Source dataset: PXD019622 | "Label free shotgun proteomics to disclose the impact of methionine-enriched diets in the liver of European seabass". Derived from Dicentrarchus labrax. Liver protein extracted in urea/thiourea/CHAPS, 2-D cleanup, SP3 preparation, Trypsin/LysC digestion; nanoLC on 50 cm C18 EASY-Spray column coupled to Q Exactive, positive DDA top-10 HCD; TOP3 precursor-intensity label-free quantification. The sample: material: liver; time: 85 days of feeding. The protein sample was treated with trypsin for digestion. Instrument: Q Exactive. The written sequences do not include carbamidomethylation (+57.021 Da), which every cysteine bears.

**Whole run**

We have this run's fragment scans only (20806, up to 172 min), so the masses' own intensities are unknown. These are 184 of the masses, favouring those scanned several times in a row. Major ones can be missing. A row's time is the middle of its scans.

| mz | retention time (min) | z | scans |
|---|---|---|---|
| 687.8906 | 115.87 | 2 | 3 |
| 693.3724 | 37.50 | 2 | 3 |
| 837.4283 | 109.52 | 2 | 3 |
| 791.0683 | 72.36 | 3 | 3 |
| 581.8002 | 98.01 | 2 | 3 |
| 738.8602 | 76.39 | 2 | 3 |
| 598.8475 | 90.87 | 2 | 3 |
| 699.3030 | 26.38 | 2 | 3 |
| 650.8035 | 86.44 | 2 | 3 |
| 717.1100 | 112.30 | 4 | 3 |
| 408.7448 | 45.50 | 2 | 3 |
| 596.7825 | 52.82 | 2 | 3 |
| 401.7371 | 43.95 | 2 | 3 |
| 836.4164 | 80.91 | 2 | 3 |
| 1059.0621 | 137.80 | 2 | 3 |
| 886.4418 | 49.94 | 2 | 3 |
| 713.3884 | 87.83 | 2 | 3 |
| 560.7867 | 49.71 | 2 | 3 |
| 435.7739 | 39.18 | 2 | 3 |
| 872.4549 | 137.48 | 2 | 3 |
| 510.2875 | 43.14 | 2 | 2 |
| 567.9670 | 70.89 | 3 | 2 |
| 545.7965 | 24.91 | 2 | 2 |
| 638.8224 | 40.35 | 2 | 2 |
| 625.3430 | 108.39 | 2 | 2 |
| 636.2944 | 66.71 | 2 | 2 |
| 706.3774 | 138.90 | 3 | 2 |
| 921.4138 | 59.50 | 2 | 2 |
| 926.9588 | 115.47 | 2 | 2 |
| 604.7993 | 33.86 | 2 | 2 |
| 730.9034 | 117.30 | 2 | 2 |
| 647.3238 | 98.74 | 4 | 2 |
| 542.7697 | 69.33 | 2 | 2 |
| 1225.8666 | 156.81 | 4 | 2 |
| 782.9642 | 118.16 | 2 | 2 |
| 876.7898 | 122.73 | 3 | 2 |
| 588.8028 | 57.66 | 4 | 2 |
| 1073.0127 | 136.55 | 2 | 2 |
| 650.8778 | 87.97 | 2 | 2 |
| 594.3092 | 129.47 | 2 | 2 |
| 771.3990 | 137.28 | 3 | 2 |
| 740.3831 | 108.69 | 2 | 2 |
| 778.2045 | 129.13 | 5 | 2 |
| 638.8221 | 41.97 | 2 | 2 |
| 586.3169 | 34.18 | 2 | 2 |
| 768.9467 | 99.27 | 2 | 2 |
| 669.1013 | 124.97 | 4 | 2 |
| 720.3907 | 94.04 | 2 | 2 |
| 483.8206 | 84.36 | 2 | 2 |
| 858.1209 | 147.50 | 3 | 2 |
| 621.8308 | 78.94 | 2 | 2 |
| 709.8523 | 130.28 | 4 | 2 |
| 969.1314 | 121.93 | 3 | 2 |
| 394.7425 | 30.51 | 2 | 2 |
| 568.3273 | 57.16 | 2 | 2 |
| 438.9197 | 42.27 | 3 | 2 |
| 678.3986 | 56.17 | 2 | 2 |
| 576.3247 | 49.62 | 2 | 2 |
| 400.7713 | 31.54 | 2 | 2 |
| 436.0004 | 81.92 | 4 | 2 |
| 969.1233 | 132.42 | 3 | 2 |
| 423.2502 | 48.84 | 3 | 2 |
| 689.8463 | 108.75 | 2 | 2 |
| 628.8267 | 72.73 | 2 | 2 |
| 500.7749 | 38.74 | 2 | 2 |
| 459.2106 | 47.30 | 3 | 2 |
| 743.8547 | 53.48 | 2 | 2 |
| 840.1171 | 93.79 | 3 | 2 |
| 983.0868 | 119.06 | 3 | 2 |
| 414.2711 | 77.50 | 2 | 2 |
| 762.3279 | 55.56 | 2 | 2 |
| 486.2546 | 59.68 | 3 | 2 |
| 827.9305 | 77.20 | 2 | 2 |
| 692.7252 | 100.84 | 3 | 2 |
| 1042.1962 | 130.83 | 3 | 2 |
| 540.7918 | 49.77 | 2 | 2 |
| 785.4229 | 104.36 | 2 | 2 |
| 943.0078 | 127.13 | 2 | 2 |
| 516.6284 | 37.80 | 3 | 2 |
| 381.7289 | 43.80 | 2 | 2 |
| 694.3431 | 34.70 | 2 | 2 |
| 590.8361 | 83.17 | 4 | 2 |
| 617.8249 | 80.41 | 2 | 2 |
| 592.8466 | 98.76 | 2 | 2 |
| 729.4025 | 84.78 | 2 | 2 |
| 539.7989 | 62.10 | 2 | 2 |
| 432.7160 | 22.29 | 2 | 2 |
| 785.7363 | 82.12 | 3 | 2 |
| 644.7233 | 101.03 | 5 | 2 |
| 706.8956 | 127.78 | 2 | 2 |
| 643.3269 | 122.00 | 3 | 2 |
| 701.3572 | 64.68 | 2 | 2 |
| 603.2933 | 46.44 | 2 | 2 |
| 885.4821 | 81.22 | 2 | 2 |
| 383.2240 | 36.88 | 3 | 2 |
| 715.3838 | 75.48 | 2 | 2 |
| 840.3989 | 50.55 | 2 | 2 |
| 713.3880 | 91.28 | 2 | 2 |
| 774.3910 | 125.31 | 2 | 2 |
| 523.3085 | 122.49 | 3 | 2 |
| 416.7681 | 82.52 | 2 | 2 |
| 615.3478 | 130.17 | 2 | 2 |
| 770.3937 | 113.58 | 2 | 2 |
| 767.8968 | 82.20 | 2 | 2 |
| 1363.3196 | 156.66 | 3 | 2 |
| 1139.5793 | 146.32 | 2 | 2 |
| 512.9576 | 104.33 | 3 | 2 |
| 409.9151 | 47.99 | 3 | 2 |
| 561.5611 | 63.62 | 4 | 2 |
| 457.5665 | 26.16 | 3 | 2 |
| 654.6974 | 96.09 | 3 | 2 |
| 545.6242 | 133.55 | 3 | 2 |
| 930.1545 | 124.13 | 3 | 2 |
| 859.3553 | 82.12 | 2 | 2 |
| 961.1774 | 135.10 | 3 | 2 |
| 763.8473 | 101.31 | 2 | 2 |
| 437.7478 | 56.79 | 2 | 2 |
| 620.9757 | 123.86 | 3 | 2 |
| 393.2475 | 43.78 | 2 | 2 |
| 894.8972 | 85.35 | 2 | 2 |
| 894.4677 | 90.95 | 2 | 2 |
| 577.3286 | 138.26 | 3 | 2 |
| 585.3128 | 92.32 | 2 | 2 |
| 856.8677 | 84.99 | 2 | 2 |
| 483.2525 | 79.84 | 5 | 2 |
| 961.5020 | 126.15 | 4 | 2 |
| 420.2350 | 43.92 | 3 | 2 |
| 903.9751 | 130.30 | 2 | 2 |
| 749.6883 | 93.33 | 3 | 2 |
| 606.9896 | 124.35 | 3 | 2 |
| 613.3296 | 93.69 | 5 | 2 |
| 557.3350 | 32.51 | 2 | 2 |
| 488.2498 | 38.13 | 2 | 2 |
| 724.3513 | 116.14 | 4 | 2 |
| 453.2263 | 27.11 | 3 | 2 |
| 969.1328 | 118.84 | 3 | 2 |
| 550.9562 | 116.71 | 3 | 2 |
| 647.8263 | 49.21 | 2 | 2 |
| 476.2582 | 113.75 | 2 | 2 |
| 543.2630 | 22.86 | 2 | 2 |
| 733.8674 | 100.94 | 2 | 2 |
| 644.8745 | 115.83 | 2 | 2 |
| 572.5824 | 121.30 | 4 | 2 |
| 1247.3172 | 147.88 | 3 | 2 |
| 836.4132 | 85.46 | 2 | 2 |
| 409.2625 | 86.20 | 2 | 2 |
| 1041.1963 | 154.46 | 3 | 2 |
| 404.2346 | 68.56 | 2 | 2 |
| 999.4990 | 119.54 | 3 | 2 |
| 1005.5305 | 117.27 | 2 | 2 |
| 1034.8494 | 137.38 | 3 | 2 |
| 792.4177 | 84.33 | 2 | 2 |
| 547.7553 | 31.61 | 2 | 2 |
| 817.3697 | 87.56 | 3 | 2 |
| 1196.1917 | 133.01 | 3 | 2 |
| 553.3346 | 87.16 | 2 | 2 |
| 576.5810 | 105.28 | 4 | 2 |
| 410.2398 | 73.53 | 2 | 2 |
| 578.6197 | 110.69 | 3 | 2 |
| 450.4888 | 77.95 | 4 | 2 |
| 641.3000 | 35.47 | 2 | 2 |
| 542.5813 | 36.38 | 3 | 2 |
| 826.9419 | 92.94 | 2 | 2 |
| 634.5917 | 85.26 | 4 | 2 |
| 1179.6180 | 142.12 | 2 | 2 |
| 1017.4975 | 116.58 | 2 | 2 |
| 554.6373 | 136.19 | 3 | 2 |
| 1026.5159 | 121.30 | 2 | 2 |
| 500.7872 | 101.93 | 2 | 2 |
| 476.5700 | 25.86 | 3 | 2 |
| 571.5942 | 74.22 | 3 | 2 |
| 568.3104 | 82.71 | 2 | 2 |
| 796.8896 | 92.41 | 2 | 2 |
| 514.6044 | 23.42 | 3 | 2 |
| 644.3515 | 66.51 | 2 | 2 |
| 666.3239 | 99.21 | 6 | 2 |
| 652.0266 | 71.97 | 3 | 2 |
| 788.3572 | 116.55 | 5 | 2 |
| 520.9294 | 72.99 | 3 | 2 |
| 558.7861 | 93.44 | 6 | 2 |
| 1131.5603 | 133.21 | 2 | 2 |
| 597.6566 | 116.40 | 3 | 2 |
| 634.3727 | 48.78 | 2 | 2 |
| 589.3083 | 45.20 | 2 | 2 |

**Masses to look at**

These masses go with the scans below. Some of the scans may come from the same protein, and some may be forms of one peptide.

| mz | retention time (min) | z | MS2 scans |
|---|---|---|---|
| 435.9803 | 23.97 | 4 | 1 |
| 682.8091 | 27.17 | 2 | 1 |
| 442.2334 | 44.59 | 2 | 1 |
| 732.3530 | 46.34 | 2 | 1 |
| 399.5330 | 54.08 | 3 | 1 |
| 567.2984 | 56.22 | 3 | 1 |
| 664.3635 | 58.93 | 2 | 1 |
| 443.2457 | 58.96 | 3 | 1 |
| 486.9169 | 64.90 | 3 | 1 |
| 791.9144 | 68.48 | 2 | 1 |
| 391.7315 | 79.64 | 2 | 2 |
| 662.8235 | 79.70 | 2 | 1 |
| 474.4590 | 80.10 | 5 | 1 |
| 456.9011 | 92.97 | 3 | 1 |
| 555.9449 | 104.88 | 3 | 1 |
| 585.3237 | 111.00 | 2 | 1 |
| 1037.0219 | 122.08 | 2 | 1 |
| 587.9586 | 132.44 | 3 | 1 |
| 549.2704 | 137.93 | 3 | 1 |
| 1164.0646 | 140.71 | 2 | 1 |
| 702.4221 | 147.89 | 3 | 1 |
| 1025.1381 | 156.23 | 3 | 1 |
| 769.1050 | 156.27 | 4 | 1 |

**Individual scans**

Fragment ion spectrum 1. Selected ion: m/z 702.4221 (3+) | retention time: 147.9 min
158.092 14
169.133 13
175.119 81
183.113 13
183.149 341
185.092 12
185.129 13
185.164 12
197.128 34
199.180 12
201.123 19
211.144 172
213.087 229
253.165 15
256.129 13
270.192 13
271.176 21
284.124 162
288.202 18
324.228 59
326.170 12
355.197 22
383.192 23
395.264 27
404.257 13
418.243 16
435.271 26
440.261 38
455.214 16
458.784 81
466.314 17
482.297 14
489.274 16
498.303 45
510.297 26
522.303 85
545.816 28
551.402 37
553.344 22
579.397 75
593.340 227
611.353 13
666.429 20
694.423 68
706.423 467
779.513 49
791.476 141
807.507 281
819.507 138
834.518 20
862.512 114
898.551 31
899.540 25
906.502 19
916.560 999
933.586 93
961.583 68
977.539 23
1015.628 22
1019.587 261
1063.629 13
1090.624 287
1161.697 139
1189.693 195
Candidates:
1. IDLRPVLPDAVPILASFLR - high
Protein: TATA-binding protein interacting (TIP20) domain-containing protein (cand1, A0A8C4HK43)
Peak annotations: 175.119 = y1, 288.202 = y2, 435.271 = y3, 522.303 = y4, 593.340 = y5, 706.423 = y6, 819.507 = y7, 916.560 = y8, 458.784 = y8^2, 1015.628 = y9, 498.303 = b4, 694.423 = b6, 807.507 = b7, 404.257 = b7^2, 1019.587 = b9, 510.297 = b9^2, 1090.624 = b10, 545.816 = b10^2, 1189.693 = b11, 158.092 = y1-NH3, 270.192 = y2-H2O, 271.176 = y2-NH3, 418.243 = y3-NH3, 898.551 = y8-H2O, 899.540 = y8-NH3, 201.123 = a2, 666.429 = a6, 779.513 = a7, 1161.697 = a11, 169.133 = int. PV-CO, 183.149 = int. LP-CO, 185.092 = int. PD-CO, 185.129 = int. LA, 197.128 = int. PV, 211.144 = int. LP, 213.087 = int. PD, 284.124 = int. PDA, 324.228 = int. PIL, 326.170 = int. LPD, 383.192 = int. PDAV, 395.264 = int. PILA, 466.314 = int. LRPV, 482.297 = int. PILAS

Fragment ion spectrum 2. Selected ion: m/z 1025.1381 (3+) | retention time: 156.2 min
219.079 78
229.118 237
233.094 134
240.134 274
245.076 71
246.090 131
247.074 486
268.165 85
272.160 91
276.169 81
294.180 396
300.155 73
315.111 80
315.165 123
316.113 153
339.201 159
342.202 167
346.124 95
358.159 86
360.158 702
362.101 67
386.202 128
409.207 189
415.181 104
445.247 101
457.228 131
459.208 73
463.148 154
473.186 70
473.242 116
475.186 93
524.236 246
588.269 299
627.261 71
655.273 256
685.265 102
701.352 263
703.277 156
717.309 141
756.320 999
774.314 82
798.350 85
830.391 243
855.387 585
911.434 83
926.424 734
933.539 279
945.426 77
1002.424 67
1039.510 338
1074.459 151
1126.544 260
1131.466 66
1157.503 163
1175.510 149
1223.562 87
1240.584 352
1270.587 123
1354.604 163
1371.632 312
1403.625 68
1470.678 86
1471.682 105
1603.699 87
Candidates:
1. MDLIDLEDETIDAEVMNSLAVTMDDFK - high
Protein: Transitional endoplasmic reticulum ATPase (vcp, A0A8C4HW56)
Peak annotations: 294.180 = y2, 409.207 = y3, 524.236 = y4, 655.273 = y5, 756.320 = y6, 855.387 = y7, 926.424 = y8, 1039.510 = y9, 1126.544 = y10, 1240.584 = y11, 1371.632 = y12, 1470.678 = y13, 1471.682 = y26^2, 247.074 = b2, 360.158 = b3, 473.242 = b4, 588.269 = b5, 701.352 = b6, 830.391 = b7, 945.426 = b8, 1074.459 = b9, 1175.510 = b10, 1403.625 = b12, 1603.699 = b14, 276.169 = y2-H2O, 1223.562 = y11-NH3, 1354.604 = y12-NH3, 1157.503 = b10-H2O, 1270.587 = b11-H2O, 219.079 = a2, 445.247 = a4, 229.118 = int. DL, 233.094 = int. TM, 245.076 = int. ED, 246.090 = int. MN, 272.160 = int. SLA, 300.155 = int. IDA, 315.165 = int. NSL, 316.113 = int. DAE, 342.202 = int. DLI, 346.124 = int. DET, 358.159 = int. DLE, 362.101 = int. MDD, 386.202 = int. NSLA, 415.181 = int. DAEV, 457.228 = int. DLID, 459.208 = int. DETI, 463.148 = int. TMDD, 473.186 = int. DLED

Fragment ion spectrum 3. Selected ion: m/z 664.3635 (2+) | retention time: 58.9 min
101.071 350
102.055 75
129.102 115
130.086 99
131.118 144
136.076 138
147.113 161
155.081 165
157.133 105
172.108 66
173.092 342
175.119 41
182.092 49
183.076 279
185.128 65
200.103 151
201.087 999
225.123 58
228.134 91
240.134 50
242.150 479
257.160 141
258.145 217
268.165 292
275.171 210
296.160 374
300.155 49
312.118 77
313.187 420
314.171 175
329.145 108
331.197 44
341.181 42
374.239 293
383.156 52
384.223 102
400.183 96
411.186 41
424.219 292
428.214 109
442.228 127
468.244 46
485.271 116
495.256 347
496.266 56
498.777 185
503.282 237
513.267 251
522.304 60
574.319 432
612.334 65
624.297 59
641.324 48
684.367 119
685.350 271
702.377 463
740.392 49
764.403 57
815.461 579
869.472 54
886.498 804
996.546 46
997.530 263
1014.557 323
Candidates:
1. EAIQAIQAEVQK - high
Protein: Actinin alpha 4 (actn4, A0A8C4H9R5)
Peak annotations: 147.113 = y1, 275.171 = y2, 374.239 = y3, 503.282 = y4, 574.319 = y5, 702.377 = y6, 815.461 = y7, 886.498 = y8, 1014.557 = y9, 201.087 = b2, 314.171 = b3, 442.228 = b4, 513.267 = b5, 129.102 = y1-H2O, 130.086 = y1-NH3, 257.160 = y2-H2O, 258.145 = y2-NH3, 485.271 = y4-H2O, 684.367 = y6-H2O, 685.350 = y6-NH3, 869.472 = y8-NH3, 996.546 = y9-H2O, 997.530 = y9-NH3, 498.777 = y9-H2O^2, 183.076 = b2-H2O, 296.160 = b3-H2O, 424.219 = b4-H2O, 495.256 = b5-H2O, 102.055 = a1, 173.092 = a2, 157.133 = int. AI-CO, 172.108 = int. QA-CO, 185.128 = int. AI, 200.103 = int. QA, 228.134 = int. VQ, 242.150 = int. IQ, 300.155 = int. AEV, 313.187 = int. AIQ, 329.145 = int. QAE, 384.223 = int. AIQA, 428.214 = int. QAEV, 101.071 = imm(Q)

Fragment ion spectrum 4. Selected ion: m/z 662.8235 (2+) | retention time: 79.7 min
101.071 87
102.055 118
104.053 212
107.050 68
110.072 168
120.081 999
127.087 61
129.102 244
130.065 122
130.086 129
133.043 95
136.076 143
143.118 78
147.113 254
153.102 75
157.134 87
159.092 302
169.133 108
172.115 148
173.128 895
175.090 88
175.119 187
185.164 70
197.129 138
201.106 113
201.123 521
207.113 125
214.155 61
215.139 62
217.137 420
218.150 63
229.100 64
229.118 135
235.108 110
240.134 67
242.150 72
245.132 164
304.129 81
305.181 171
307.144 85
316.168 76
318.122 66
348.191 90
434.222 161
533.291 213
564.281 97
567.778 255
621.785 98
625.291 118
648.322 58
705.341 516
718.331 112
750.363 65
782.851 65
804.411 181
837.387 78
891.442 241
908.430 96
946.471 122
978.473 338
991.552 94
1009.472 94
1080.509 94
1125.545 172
Candidates:
1. MLATASWSGLCK - high
Protein: Pre-mRNA processing factor 4 (PRP4)-like domain-containing protein (prpf4, A0A8P4JYP7)
Peak annotations: 147.113 = y1, 307.144 = y2, 564.281 = y5, 750.363 = y6, 837.387 = y7, 908.430 = y8, 1009.472 = y9, 1080.509 = y10, 245.132 = b2, 316.168 = b3, 129.102 = y1-H2O, 130.086 = y1-NH3, 217.137 = a2, 104.053 = imm(M), 133.043 = imm(C(cam)), 159.092 = imm(W)

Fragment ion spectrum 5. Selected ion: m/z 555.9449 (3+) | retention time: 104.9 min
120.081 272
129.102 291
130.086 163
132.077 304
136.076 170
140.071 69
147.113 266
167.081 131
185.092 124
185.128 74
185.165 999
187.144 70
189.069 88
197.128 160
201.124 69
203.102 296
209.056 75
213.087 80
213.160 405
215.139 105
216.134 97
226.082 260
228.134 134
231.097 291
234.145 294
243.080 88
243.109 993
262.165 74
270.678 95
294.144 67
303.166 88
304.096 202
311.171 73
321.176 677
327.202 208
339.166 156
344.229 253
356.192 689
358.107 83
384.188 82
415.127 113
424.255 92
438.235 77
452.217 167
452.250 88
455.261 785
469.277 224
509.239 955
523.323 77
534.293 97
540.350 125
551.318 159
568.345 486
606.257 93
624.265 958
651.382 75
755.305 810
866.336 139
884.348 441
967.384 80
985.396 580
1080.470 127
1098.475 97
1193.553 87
Candidates:
1. VINQILTEMDGMSSK - high
Protein: Transitional endoplasmic reticulum ATPase (vcp, A0A8C4HW56)
Peak annotations: 147.113 = y1, 234.145 = y2, 321.176 = y3, 452.217 = y4, 509.239 = y5, 624.265 = y6, 755.305 = y7, 884.348 = y8, 985.396 = y9, 1098.475 = y10, 213.160 = b2, 327.202 = b3, 455.261 = b4, 568.345 = b5, 129.102 = y1-H2O, 130.086 = y1-NH3, 216.134 = y2-H2O, 303.166 = y3-H2O, 606.257 = y6-H2O, 866.336 = y8-H2O, 967.384 = y9-H2O, 1080.470 = y10-H2O, 1193.553 = y11-H2O, 438.235 = b4-NH3, 551.318 = b5-NH3, 185.165 = a2, 540.350 = a5, 187.144 = int. LT-CO, 189.069 = int. GM, 197.128 = int. LT-H2O, 203.102 = int. TE-CO, 213.087 = int. TE-H2O, 215.139 = int. LT, 228.134 = int. IN, 231.097 = int. TE, 243.109 = int. NQ, 304.096 = int. MDG, 356.192 = int. INQ, 469.277 = int. INQI

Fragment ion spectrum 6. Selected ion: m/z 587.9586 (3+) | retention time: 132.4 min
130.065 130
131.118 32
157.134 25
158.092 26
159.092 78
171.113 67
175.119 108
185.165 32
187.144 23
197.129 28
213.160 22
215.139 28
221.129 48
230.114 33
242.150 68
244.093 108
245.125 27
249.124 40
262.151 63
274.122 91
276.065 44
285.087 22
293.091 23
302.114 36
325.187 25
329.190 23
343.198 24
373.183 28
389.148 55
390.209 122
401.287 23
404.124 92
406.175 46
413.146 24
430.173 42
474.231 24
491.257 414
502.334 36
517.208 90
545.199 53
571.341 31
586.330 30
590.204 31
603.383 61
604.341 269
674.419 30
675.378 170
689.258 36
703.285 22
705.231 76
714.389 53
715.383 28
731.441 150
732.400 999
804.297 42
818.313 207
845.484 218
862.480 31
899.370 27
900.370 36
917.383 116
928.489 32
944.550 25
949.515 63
Candidates:
1. ICDQWDVLGALTQSR - high
Protein: Actinin alpha 4 (actn4, A0A8C4H9R5)
Peak annotations: 175.119 = y1, 262.151 = y2, 390.209 = y3, 491.257 = y4, 604.341 = y5, 675.378 = y6, 732.400 = y7, 845.484 = y8, 944.550 = y9, 274.122 = b2, 389.148 = b3, 517.208 = b4, 703.285 = b5, 818.313 = b6, 917.383 = b7, 158.092 = y1-NH3, 245.125 = y2-NH3, 373.183 = y3-NH3, 474.231 = y4-NH3, 586.330 = y5-H2O, 329.190 = y6-H2O^2, 714.389 = y7-H2O, 899.370 = b7-H2O, 171.113 = int. LG, 185.165 = int. VL-CO, 187.144 = int. LT-CO, 197.129 = int. LT-H2O, 213.160 = int. VL, 215.139 = int. LT, 230.114 = int. TQ, 242.150 = int. LGA, 244.093 = int. DQ, 276.065 = int. CD, 302.114 = int. WD, 325.187 = int. LTQ-H2O, 343.198 = int. LTQ, 404.124 = int. CDQ, 430.173 = int. DQW, 545.199 = int. DQWD, 590.204 = int. CDQW, 159.092 = imm(W)

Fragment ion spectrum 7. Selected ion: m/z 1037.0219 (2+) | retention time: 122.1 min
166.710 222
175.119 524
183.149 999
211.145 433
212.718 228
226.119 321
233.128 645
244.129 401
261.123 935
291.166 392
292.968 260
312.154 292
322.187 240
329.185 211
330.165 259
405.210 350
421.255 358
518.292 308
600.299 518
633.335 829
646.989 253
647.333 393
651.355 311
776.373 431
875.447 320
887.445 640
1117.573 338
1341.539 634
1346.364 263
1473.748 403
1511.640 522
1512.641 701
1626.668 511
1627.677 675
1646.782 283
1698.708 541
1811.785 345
Candidates:
1. LADKGDGGLEELVEELNSGK - fairly high
Protein: Drebrin-like b (dbnlb, A0A8C4GRD0)
Peak annotations: 291.166 = y3, 405.210 = y4, 518.292 = y5, 647.333 = y6, 776.373 = y7, 875.447 = y8, 1117.573 = y10, 1473.748 = y14, 887.445 = y17^2, 600.299 = b6

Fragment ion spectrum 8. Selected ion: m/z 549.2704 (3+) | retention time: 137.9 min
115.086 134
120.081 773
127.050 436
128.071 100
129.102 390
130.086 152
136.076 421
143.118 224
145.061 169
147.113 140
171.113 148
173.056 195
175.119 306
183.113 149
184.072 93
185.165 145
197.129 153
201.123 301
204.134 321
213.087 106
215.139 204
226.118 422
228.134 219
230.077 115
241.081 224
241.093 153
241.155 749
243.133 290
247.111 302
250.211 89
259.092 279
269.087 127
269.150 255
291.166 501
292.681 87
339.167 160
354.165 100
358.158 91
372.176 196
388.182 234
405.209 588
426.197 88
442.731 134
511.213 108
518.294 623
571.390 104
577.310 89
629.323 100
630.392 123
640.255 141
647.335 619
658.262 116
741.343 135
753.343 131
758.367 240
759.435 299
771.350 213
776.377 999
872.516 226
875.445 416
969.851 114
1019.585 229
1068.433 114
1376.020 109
Against scan 7, the neutral mass is about 427.24 Da lighter. Shared peaks include scan 7's y3, y4, y5, y6, y7 and y8. Shifted by that mass: scan 7's b6 to 173.056 (b2 here).
Candidates:
1. GDGGLEELVEELNSGK - high
Protein: Drebrin-like b (dbnlb, A0A8C4GRD0)
Peak annotations: 147.113 = y1, 204.134 = y2, 291.166 = y3, 405.209 = y4, 518.294 = y5, 647.335 = y6, 776.377 = y7, 875.445 = y8, 173.056 = b2, 230.077 = b3, 658.262 = b7, 771.350 = b8, 129.102 = y1-H2O, 130.086 = y1-NH3, 388.182 = y4-NH3, 629.323 = y6-H2O, 758.367 = y7-H2O, 269.087 = b4-H2O, 511.213 = b6-H2O, 640.255 = b7-H2O, 753.343 = b8-H2O, 145.061 = a2, 228.134 = int. GGL, 354.165 = int. LEE-H2O, 358.158 = int. VEE, 372.176 = int. LEE

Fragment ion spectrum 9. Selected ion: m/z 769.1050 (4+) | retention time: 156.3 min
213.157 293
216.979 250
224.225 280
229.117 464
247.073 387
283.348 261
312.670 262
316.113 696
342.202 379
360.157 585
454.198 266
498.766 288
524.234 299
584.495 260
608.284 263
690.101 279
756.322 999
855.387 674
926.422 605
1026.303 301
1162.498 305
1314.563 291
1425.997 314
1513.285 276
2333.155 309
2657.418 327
The same neutral mass as scan 2, in a different charge state and at about the same time. Recurring here: that scan's b2, b3, y4, y6, y7 and y8.
Candidates:
1. MDLIDLEDETIDAEVMNSLAVTMDDFK - low
Protein: Transitional endoplasmic reticulum ATPase (vcp, A0A8C4HW56), if the peptide is right
Peak annotations: 524.234 = y4, 756.322 = y6, 855.387 = y7, 926.422 = y8, 247.073 = b2, 360.157 = b3, 316.113 = int. DAE, 342.202 = int. DLI

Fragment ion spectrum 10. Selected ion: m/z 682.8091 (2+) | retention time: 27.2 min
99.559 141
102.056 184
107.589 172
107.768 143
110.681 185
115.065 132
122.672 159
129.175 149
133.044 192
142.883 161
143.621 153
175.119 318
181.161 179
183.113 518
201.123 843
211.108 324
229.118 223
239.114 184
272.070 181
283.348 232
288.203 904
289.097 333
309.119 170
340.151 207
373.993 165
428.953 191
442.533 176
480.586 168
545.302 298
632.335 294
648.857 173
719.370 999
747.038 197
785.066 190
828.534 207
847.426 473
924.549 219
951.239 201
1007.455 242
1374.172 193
Candidates:
1. EVECQSSAADLR - high
Protein: CDK5 regulatory subunit associated protein 3 (cdk5rap3, A0A8C4IG65)
Peak annotations: 175.119 = y1, 288.203 = y2, 545.302 = y5, 632.335 = y6, 719.370 = y7, 847.426 = y8, 1007.455 = y9, 229.118 = b2, 211.108 = b2-H2O, 340.151 = b3-H2O, 102.056 = a1, 201.123 = a2, 289.097 = int. CQ, 133.044 = imm(C(cam))

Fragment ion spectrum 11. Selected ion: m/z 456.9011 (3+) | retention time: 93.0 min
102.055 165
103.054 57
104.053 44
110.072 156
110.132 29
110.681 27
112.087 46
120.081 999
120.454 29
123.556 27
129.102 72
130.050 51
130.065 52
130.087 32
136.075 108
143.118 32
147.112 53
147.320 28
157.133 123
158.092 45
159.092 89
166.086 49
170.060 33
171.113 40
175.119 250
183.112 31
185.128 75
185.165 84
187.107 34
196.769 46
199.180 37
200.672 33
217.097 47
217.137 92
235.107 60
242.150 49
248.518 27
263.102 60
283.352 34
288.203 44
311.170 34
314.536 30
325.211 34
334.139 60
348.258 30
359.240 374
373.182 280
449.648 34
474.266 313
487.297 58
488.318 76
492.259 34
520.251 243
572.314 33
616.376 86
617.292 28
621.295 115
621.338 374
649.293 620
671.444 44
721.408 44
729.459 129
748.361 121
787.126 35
Candidates:
1. RTDFEVFDALR - high
Protein: Protein kinase, AMP-activated, beta 1 non-catalytic subunit, b (prkab1b, A0A8C4F5D9)
Peak annotations: 175.119 = y1, 288.203 = y2, 359.240 = y3, 474.266 = y4, 621.338 = y5, 311.170 = y5^2, 373.182 = b3, 520.251 = b4, 649.293 = b5, 748.361 = b6, 158.092 = y1-NH3, 492.259 = a4, 621.295 = a5, 157.133 = int. AL-CO, 185.128 = int. AL, 235.107 = int. DF-CO, 263.102 = int. DF, 334.139 = int. FDA, 102.055 = imm(E), 112.087 = imm(R-NH3), 120.081 = imm(F)

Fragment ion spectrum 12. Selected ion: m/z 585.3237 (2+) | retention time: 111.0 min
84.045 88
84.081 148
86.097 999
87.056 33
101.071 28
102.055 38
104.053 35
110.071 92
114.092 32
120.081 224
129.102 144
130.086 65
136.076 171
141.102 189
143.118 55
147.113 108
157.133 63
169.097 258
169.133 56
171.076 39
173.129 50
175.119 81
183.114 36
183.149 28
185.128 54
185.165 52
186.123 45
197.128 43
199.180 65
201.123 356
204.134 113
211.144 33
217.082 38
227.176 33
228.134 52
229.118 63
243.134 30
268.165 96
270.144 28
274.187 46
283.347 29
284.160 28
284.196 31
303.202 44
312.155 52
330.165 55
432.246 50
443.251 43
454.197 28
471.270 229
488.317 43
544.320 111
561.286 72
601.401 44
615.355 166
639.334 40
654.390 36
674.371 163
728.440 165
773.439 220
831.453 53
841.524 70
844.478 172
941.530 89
Candidates:
1. DLPAVLEEVGK - high
Protein: CDK5 regulatory subunit associated protein 3 (cdk5rap3, A0A8C4IG65)
Peak annotations: 147.113 = y1, 204.134 = y2, 303.202 = y3, 432.246 = y4, 561.286 = y5, 674.371 = y6, 773.439 = y7, 844.478 = y8, 941.530 = y9, 471.270 = y9^2, 229.118 = b2, 129.102 = y1-H2O, 130.086 = y1-NH3, 186.123 = y2-H2O, 201.123 = a2, 141.102 = int. PA-CO, 169.097 = int. PA, 183.149 = int. LP-CO, 211.144 = int. LP, 243.134 = int. LE, 268.165 = int. PAV, 284.196 = int. AVL, 639.334 = int. PAVLEE, 84.045 = imm(E-H2O), 84.081 = imm(K-NH3), 86.097 = imm(L/I), 102.055 = imm(E)

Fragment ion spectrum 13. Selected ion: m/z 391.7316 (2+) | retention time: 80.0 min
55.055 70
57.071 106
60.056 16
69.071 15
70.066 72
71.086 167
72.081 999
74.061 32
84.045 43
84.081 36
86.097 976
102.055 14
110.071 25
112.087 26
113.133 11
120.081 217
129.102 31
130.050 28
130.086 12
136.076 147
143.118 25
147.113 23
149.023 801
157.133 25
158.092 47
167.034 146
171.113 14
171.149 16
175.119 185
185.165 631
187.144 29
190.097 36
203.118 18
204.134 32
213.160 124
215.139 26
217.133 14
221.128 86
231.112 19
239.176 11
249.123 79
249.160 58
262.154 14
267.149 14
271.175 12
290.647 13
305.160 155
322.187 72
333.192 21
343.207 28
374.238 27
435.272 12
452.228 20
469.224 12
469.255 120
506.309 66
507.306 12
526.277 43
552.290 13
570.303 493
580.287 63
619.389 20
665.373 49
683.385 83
Candidates: unassigned

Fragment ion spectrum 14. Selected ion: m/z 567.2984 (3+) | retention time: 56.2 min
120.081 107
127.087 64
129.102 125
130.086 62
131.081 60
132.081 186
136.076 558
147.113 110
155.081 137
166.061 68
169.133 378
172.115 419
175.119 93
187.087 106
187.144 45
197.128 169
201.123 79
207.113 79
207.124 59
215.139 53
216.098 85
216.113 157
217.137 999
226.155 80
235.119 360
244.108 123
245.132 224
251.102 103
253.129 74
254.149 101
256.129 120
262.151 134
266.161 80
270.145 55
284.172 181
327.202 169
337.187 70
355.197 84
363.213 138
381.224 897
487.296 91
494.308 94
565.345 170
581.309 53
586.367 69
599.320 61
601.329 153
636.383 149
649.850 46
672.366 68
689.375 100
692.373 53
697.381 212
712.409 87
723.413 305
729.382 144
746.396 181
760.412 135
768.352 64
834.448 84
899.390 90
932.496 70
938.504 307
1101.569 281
Candidates:
1. MLTGPVYSQSAALPHK - high
Protein: TATA-binding protein interacting (TIP20) domain-containing protein (cand1, A0A8C4HK43)
Peak annotations: 147.113 = y1, 284.172 = y2, 381.224 = y3, 494.308 = y4, 565.345 = y5, 636.383 = y6, 723.413 = y7, 938.504 = y9, 1101.569 = y10, 245.132 = b2, 599.320 = b6, 129.102 = y1-H2O, 130.086 = y1-NH3, 266.161 = y2-H2O, 363.213 = y3-H2O, 834.448 = y8-NH3, 581.309 = b6-H2O, 217.137 = a2, 127.087 = int. GP-CO, 155.081 = int. GP, 169.133 = int. PV-CO, 187.144 = int. LT-CO, 197.128 = int. PV, 207.124 = int. PH-CO, 215.139 = int. LT, 216.098 = int. SQ, 235.119 = int. PH, 251.102 = int. YS, 254.149 = int. GPV, 256.129 = int. TGP, 355.197 = int. TGPV, 136.076 = imm(Y)

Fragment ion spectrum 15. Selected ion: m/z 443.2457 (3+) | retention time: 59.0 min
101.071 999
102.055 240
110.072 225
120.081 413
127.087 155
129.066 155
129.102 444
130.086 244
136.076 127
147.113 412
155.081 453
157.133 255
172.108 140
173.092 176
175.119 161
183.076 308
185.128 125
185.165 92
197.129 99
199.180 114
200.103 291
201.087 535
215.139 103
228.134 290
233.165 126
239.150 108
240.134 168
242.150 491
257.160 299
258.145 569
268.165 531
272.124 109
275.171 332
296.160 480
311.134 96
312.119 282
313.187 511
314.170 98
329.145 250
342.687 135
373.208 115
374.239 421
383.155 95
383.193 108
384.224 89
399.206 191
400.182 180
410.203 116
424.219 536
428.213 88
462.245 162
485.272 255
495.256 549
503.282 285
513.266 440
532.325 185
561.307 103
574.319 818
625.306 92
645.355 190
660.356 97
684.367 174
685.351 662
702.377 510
The same neutral mass as scan 3, at another charge and at about the same time. Recurring here: that scan's b3, b5, y1, y2, y3, y4, y5 and y6.
Candidates:
1. EAIQAIQAEVQK - high
Protein: Actinin alpha 4 (actn4, A0A8C4H9R5)
Peak annotations: 147.113 = y1, 275.171 = y2, 374.239 = y3, 503.282 = y4, 574.319 = y5, 702.377 = y6, 201.087 = b2, 314.170 = b3, 513.266 = b5, 129.102 = y1-H2O, 130.086 = y1-NH3, 257.160 = y2-H2O, 258.145 = y2-NH3, 485.272 = y4-H2O, 684.367 = y6-H2O, 685.351 = y6-NH3, 342.687 = y6-H2O^2, 183.076 = b2-H2O, 296.160 = b3-H2O, 424.219 = b4-H2O, 495.256 = b5-H2O, 102.055 = a1, 173.092 = a2, 157.133 = int. AI-CO, 172.108 = int. QA-CO, 185.128 = int. AI, 200.103 = int. QA, 228.134 = int. VQ, 242.150 = int. IQ, 311.134 = int. QAE-H2O, 313.187 = int. AIQ, 329.145 = int. QAE, 384.224 = int. AIQA, 428.213 = int. QAEV, 101.071 = imm(Q)

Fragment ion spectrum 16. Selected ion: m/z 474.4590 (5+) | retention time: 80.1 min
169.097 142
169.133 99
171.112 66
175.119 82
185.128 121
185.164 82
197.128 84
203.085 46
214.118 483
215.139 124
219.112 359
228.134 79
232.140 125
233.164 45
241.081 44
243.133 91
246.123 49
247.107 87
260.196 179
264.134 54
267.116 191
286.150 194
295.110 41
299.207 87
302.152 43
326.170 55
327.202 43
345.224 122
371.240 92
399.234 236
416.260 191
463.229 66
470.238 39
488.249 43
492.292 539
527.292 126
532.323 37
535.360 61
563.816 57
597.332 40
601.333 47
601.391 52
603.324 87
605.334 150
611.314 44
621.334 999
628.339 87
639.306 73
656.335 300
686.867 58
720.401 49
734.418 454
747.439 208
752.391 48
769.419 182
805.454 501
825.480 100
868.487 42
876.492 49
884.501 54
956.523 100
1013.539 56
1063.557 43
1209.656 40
Candidates:
1. RELQELVQYPVEHPDKFLK - high
Protein: Transitional endoplasmic reticulum ATPase (vcp, A0A8C4HW56)
Peak annotations: 260.196 = y2, 535.360 = y4, 747.439 = y6, 884.501 = y7, 1013.539 = y8, 1209.656 = y10, 605.334 = y10^2, 686.867 = y11^2, 286.150 = b2, 399.234 = b3, 527.292 = b4, 656.335 = b5, 769.419 = b6, 868.487 = b7, 639.306 = b5-NH3, 752.391 = b6-NH3, 371.240 = a3, 628.339 = a5, 326.170 = int. PVE, 463.229 = int. PVEH, 488.249 = int. VQYP, 601.333 = int. PDKFL

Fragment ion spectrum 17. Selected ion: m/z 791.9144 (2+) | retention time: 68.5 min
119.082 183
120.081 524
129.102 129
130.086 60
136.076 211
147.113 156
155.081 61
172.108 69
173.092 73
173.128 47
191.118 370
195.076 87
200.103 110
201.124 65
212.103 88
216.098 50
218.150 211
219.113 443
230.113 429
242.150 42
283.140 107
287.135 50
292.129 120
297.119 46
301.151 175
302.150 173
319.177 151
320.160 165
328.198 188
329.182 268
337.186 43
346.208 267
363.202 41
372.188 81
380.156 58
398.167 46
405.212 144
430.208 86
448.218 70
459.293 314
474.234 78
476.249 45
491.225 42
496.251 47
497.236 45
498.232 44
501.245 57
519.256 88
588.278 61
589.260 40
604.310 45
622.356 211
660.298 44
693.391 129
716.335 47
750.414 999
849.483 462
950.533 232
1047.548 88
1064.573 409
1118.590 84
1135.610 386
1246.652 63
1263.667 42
Candidates:
1. FATQANTVGAYIQAK - high
Protein: Actinin alpha 4 (actn4, A0A8C4H9R5)
Peak annotations: 147.113 = y1, 218.150 = y2, 346.208 = y3, 459.293 = y4, 622.356 = y5, 693.391 = y6, 750.414 = y7, 849.483 = y8, 950.533 = y9, 1064.573 = y10, 1135.610 = y11, 1263.667 = y12, 219.113 = b2, 320.160 = b3, 448.218 = b4, 519.256 = b5, 129.102 = y1-H2O, 130.086 = y1-NH3, 201.124 = y2-NH3, 328.198 = y3-H2O, 329.182 = y3-NH3, 1047.548 = y10-NH3, 1118.590 = y11-NH3, 1246.652 = y12-NH3, 302.150 = b3-H2O, 430.208 = b4-H2O, 501.245 = b5-H2O, 716.335 = b7-H2O, 191.118 = a2, 155.081 = int. AT-H2O, 172.108 = int. QA-CO, 173.092 = int. AT, 200.103 = int. QA, 212.103 = int. TQ-H2O, 216.098 = int. NT, 230.113 = int. TQ, 242.150 = int. IQ, 283.140 = int. ATQ-H2O, 287.135 = int. ANT, 292.129 = int. GAY, 301.151 = int. ATQ, 372.188 = int. ATQA, 405.212 = int. YIQ, 476.249 = int. AYIQ, 120.081 = imm(F), 136.076 = imm(Y)

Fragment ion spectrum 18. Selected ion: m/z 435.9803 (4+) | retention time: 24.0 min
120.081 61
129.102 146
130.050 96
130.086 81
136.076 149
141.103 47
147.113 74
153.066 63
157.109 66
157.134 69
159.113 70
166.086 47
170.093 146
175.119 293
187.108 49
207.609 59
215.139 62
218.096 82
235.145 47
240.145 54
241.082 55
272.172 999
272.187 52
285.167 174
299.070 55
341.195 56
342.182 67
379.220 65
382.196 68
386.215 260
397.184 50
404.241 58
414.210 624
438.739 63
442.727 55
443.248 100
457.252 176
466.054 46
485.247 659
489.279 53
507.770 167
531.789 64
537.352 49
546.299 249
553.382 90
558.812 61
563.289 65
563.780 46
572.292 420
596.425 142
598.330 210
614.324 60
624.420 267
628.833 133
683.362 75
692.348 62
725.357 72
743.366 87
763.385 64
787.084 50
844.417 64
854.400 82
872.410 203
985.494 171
Candidates:
1. RQEALEEQSRLEPR - high
Protein: CDK5 regulatory subunit associated protein 3 (cdk5rap3, A0A8C4IG65)
Peak annotations: 175.119 = y1, 272.172 = y2, 379.220 = y6^2, 443.248 = y7^2, 507.770 = y8^2, 572.292 = y9^2, 628.833 = y10^2, 285.167 = b2, 414.210 = b3, 207.609 = b3^2, 485.247 = b4, 598.330 = b5, 157.109 = y1-H2O, 563.289 = y9-H2O^2, 563.780 = y9-NH3^2, 397.184 = b3-NH3, 386.215 = a3, 457.252 = a4
Apparently also in the isolation window: RVLIAAHGNSLR, 3+, precursor 436.26. Ions: 489.279 = y4, 546.299 = y5, 553.382 = b5, 624.420 = b6, 683.362 = y6

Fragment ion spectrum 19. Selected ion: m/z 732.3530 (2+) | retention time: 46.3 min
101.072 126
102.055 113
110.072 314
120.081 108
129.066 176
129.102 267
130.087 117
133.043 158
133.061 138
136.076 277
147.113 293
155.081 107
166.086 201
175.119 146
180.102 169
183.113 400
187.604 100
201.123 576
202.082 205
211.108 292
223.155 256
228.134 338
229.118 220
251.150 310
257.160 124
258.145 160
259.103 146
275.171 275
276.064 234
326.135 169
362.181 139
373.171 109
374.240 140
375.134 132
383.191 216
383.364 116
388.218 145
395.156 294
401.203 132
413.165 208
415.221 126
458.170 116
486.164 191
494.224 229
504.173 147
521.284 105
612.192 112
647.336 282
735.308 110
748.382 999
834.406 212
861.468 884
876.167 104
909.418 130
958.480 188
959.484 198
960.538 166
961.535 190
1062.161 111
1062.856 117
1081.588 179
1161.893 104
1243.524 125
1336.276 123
Candidates:
1. EVDCVITSGEVQK - high
Protein: Nuclear prelamin A recognition factor-like (A0A8C4EY22)
Peak annotations: 147.113 = y1, 275.171 = y2, 374.240 = y3, 647.336 = y6, 748.382 = y7, 861.468 = y8, 960.538 = y9, 229.118 = b2, 504.173 = b4, 129.102 = y1-H2O, 130.087 = y1-NH3, 257.160 = y2-H2O, 258.145 = y2-NH3, 211.108 = b2-H2O, 326.135 = b3-H2O, 486.164 = b4-H2O, 102.055 = a1, 201.123 = a2, 373.171 = int. SGEV, 375.134 = int. VDC, 101.072 = imm(Q), 133.043 = imm(C(cam)), 961.535 = y9 M+1

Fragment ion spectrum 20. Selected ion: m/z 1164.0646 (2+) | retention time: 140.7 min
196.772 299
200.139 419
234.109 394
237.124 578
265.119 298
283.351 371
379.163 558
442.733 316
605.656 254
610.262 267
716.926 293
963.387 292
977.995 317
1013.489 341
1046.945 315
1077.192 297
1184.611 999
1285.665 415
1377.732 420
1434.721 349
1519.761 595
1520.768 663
Candidates:
1. TYNINAMSFTPEELAQELQK - fairly high
Protein: L-threonine 3-dehydrogenase, mitochondrial (tdh, A0A8P4K1G0)
Peak annotations: 1184.611 = y10, 1285.665 = y11, 1519.761 = y13, 265.119 = b2, 379.163 = b3, 237.124 = a2, 1520.768 = y13 M+1

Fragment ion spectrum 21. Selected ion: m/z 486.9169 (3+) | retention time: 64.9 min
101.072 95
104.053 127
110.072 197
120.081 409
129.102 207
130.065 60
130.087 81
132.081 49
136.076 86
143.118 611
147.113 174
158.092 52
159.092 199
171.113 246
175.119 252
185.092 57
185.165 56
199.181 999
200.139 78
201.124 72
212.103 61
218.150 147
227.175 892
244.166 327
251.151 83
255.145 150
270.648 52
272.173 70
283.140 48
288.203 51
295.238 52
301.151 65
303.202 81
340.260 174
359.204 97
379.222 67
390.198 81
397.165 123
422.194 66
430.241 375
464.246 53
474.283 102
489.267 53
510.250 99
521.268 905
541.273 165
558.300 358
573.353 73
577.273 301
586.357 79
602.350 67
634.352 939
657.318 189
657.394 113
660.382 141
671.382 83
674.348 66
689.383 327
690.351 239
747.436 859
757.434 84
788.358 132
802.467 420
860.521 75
Candidates:
1. MQHLFMIQASPR - high
Protein: CDK5 regulatory subunit associated protein 3 (cdk5rap3, A0A8C4IG65)
Peak annotations: 175.119 = y1, 272.173 = y2, 359.204 = y3, 430.241 = y4, 558.300 = y5, 671.382 = y6, 397.165 = b3, 510.250 = b4, 657.318 = b5, 788.358 = b6, 158.092 = y1-NH3, 255.145 = y2-NH3, 541.273 = y5-NH3, 270.648 = y5-H2O^2, 101.072 = imm(Q), 104.053 = imm(M), 110.072 = imm(H), 120.081 = imm(F)

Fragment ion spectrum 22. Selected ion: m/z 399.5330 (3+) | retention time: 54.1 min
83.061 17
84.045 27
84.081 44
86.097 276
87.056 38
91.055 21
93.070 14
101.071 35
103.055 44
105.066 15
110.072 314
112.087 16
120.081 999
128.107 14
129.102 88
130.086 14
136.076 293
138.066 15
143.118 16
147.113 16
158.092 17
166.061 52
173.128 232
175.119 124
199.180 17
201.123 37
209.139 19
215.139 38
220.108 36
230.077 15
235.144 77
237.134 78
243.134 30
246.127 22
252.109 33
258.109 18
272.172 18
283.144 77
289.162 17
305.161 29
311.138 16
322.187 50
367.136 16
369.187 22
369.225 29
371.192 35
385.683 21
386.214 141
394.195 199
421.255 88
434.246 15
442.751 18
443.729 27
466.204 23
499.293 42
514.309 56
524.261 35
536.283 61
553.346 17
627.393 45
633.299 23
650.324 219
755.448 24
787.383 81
Candidates:
1. FYVHNDVFR - high
Protein: GTPase activating protein (SH3 domain) binding protein 1 (A0A8C4H8Q6)
Peak annotations: 175.119 = y1, 322.187 = y2, 421.255 = y3, 536.283 = y4, 650.324 = y5, 787.383 = y6, 394.195 = y6^2, 443.729 = y7^2, 311.138 = b2, 158.092 = y1-NH3, 305.161 = y2-NH3, 633.299 = y5-NH3, 385.683 = y6-NH3^2, 283.144 = a2, 209.139 = int. VH-CO, 230.077 = int. ND, 237.134 = int. VH, 252.109 = int. HN, 367.136 = int. HND, 466.204 = int. VHND, 87.056 = imm(N), 110.072 = imm(H), 112.087 = imm(R-NH3), 120.081 = imm(F), 136.076 = imm(Y)

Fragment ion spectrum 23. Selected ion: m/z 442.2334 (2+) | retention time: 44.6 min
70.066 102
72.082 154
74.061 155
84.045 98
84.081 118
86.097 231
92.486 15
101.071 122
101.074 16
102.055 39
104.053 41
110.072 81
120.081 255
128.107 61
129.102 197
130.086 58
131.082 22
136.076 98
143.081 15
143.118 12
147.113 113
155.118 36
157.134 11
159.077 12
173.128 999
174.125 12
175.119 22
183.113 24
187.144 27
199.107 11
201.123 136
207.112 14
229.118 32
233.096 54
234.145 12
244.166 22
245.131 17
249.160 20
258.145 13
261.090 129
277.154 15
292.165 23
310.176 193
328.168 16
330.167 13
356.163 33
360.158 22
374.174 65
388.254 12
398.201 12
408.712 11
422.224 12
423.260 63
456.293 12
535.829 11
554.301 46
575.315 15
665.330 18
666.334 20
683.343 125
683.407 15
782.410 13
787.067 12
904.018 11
Candidates:
1. TVEMLYK - high
Protein: Solute carrier family 25 member 3 (slc25a3a, A0A8C4EJT0)
Peak annotations: 147.113 = y1, 310.176 = y2, 423.260 = y3, 554.301 = y4, 683.343 = y5, 782.410 = y6, 201.123 = b2, 330.167 = b3, 129.102 = y1-H2O, 130.086 = y1-NH3, 292.165 = y2-H2O, 665.330 = y5-H2O, 183.113 = b2-H2O, 74.061 = a1, 173.128 = a2, 229.118 = int. VE, 233.096 = int. EM-CO, 245.131 = int. ML, 249.160 = int. LY-CO, 261.090 = int. EM, 277.154 = int. LY, 356.163 = int. EML-H2O, 360.158 = int. VEM, 374.174 = int. EML, 72.082 = imm(V), 84.045 = imm(E-H2O), 84.081 = imm(K-NH3), 86.097 = imm(L/I), 102.055 = imm(E), 104.053 = imm(M), 136.076 = imm(Y)

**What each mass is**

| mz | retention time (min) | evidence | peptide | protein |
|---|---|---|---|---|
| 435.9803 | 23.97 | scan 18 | RQEALEEQSRLEPR | cdk5rap3 |
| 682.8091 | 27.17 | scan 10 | EVECQSSAADLR | cdk5rap3 |
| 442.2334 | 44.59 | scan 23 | TVEMLYK | slc25a3a |
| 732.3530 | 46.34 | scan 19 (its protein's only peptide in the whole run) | EVDCVITSGEVQK | Nuclear prelamin A recognition factor-like (A0A8C4EY22) (rests on one peptide) |
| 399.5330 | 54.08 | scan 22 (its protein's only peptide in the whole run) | FYVHNDVFR | GTPase activating protein (SH3 domain) binding protein 1 (A0A8C4H8Q6) (rests on one peptide) |
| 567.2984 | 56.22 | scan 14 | MLTGPVYSQSAALPHK | cand1 |
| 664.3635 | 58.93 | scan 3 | EAIQAIQAEVQK | actn4 |
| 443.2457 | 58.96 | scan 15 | EAIQAIQAEVQK | actn4 |
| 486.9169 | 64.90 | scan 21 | MQHLFMIQASPR | cdk5rap3 |
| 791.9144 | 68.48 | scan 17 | FATQANTVGAYIQAK | actn4 |
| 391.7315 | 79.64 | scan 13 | unassigned | - |
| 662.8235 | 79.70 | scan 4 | MLATASWSGLCK | prpf4 |
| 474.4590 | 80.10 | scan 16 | RELQELVQYPVEHPDKFLK | vcp |
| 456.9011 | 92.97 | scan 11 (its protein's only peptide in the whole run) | RTDFEVFDALR | prkab1b (rests on one peptide) |
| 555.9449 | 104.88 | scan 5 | VINQILTEMDGMSSK | vcp |
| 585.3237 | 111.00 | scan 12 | DLPAVLEEVGK | cdk5rap3 |
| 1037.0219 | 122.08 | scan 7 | LADKGDGGLEELVEELNSGK | dbnlb |
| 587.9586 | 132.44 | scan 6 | ICDQWDVLGALTQSR | actn4 |
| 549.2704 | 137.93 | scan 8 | GDGGLEELVEELNSGK | dbnlb |
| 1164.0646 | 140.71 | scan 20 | TYNINAMSFTPEELAQELQK | tdh |
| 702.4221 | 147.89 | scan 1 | IDLRPVLPDAVPILASFLR | cand1 |
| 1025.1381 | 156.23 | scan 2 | MDLIDLEDETIDAEVMNSLAVTMDDFK | vcp |
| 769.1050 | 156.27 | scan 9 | MDLIDLEDETIDAEVMNSLAVTMDDFK (uncertain) | vcp, if the peptide is right |

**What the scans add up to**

- Scans 1 and 14: 2 peptides of TATA-binding protein interacting (TIP20) domain-containing protein (cand1, A0A8C4HK43). These scans cover residues 646-664 and 783-798 of its 1234 residues.
- Scans 2, 5 and 16: 3 peptides of Transitional endoplasmic reticulum ATPase (vcp, A0A8C4HW56). These scans cover residues 440-466, 500-518 and 613-627 of its 819 residues. Scan 9 may belong here too.
- Scans 3, 6, 15 and 17: 3 peptides of Actinin alpha 4 (actn4, A0A8C4H9R5). These scans cover residues 486-500, 573-584 and 642-656 of its 899 residues.
- Scans 7 and 8: 2 peptides of Drebrin-like b (dbnlb, A0A8C4GRD0). These scans cover residues 42-61 of its 482 residues.
- Scans 10, 12, 18 and 21: 4 peptides of CDK5 regulatory subunit associated protein 3 (cdk5rap3, A0A8C4IG65). These scans cover residues 147-158, 185-195, 414-425 and 455-468 of its 508 residues.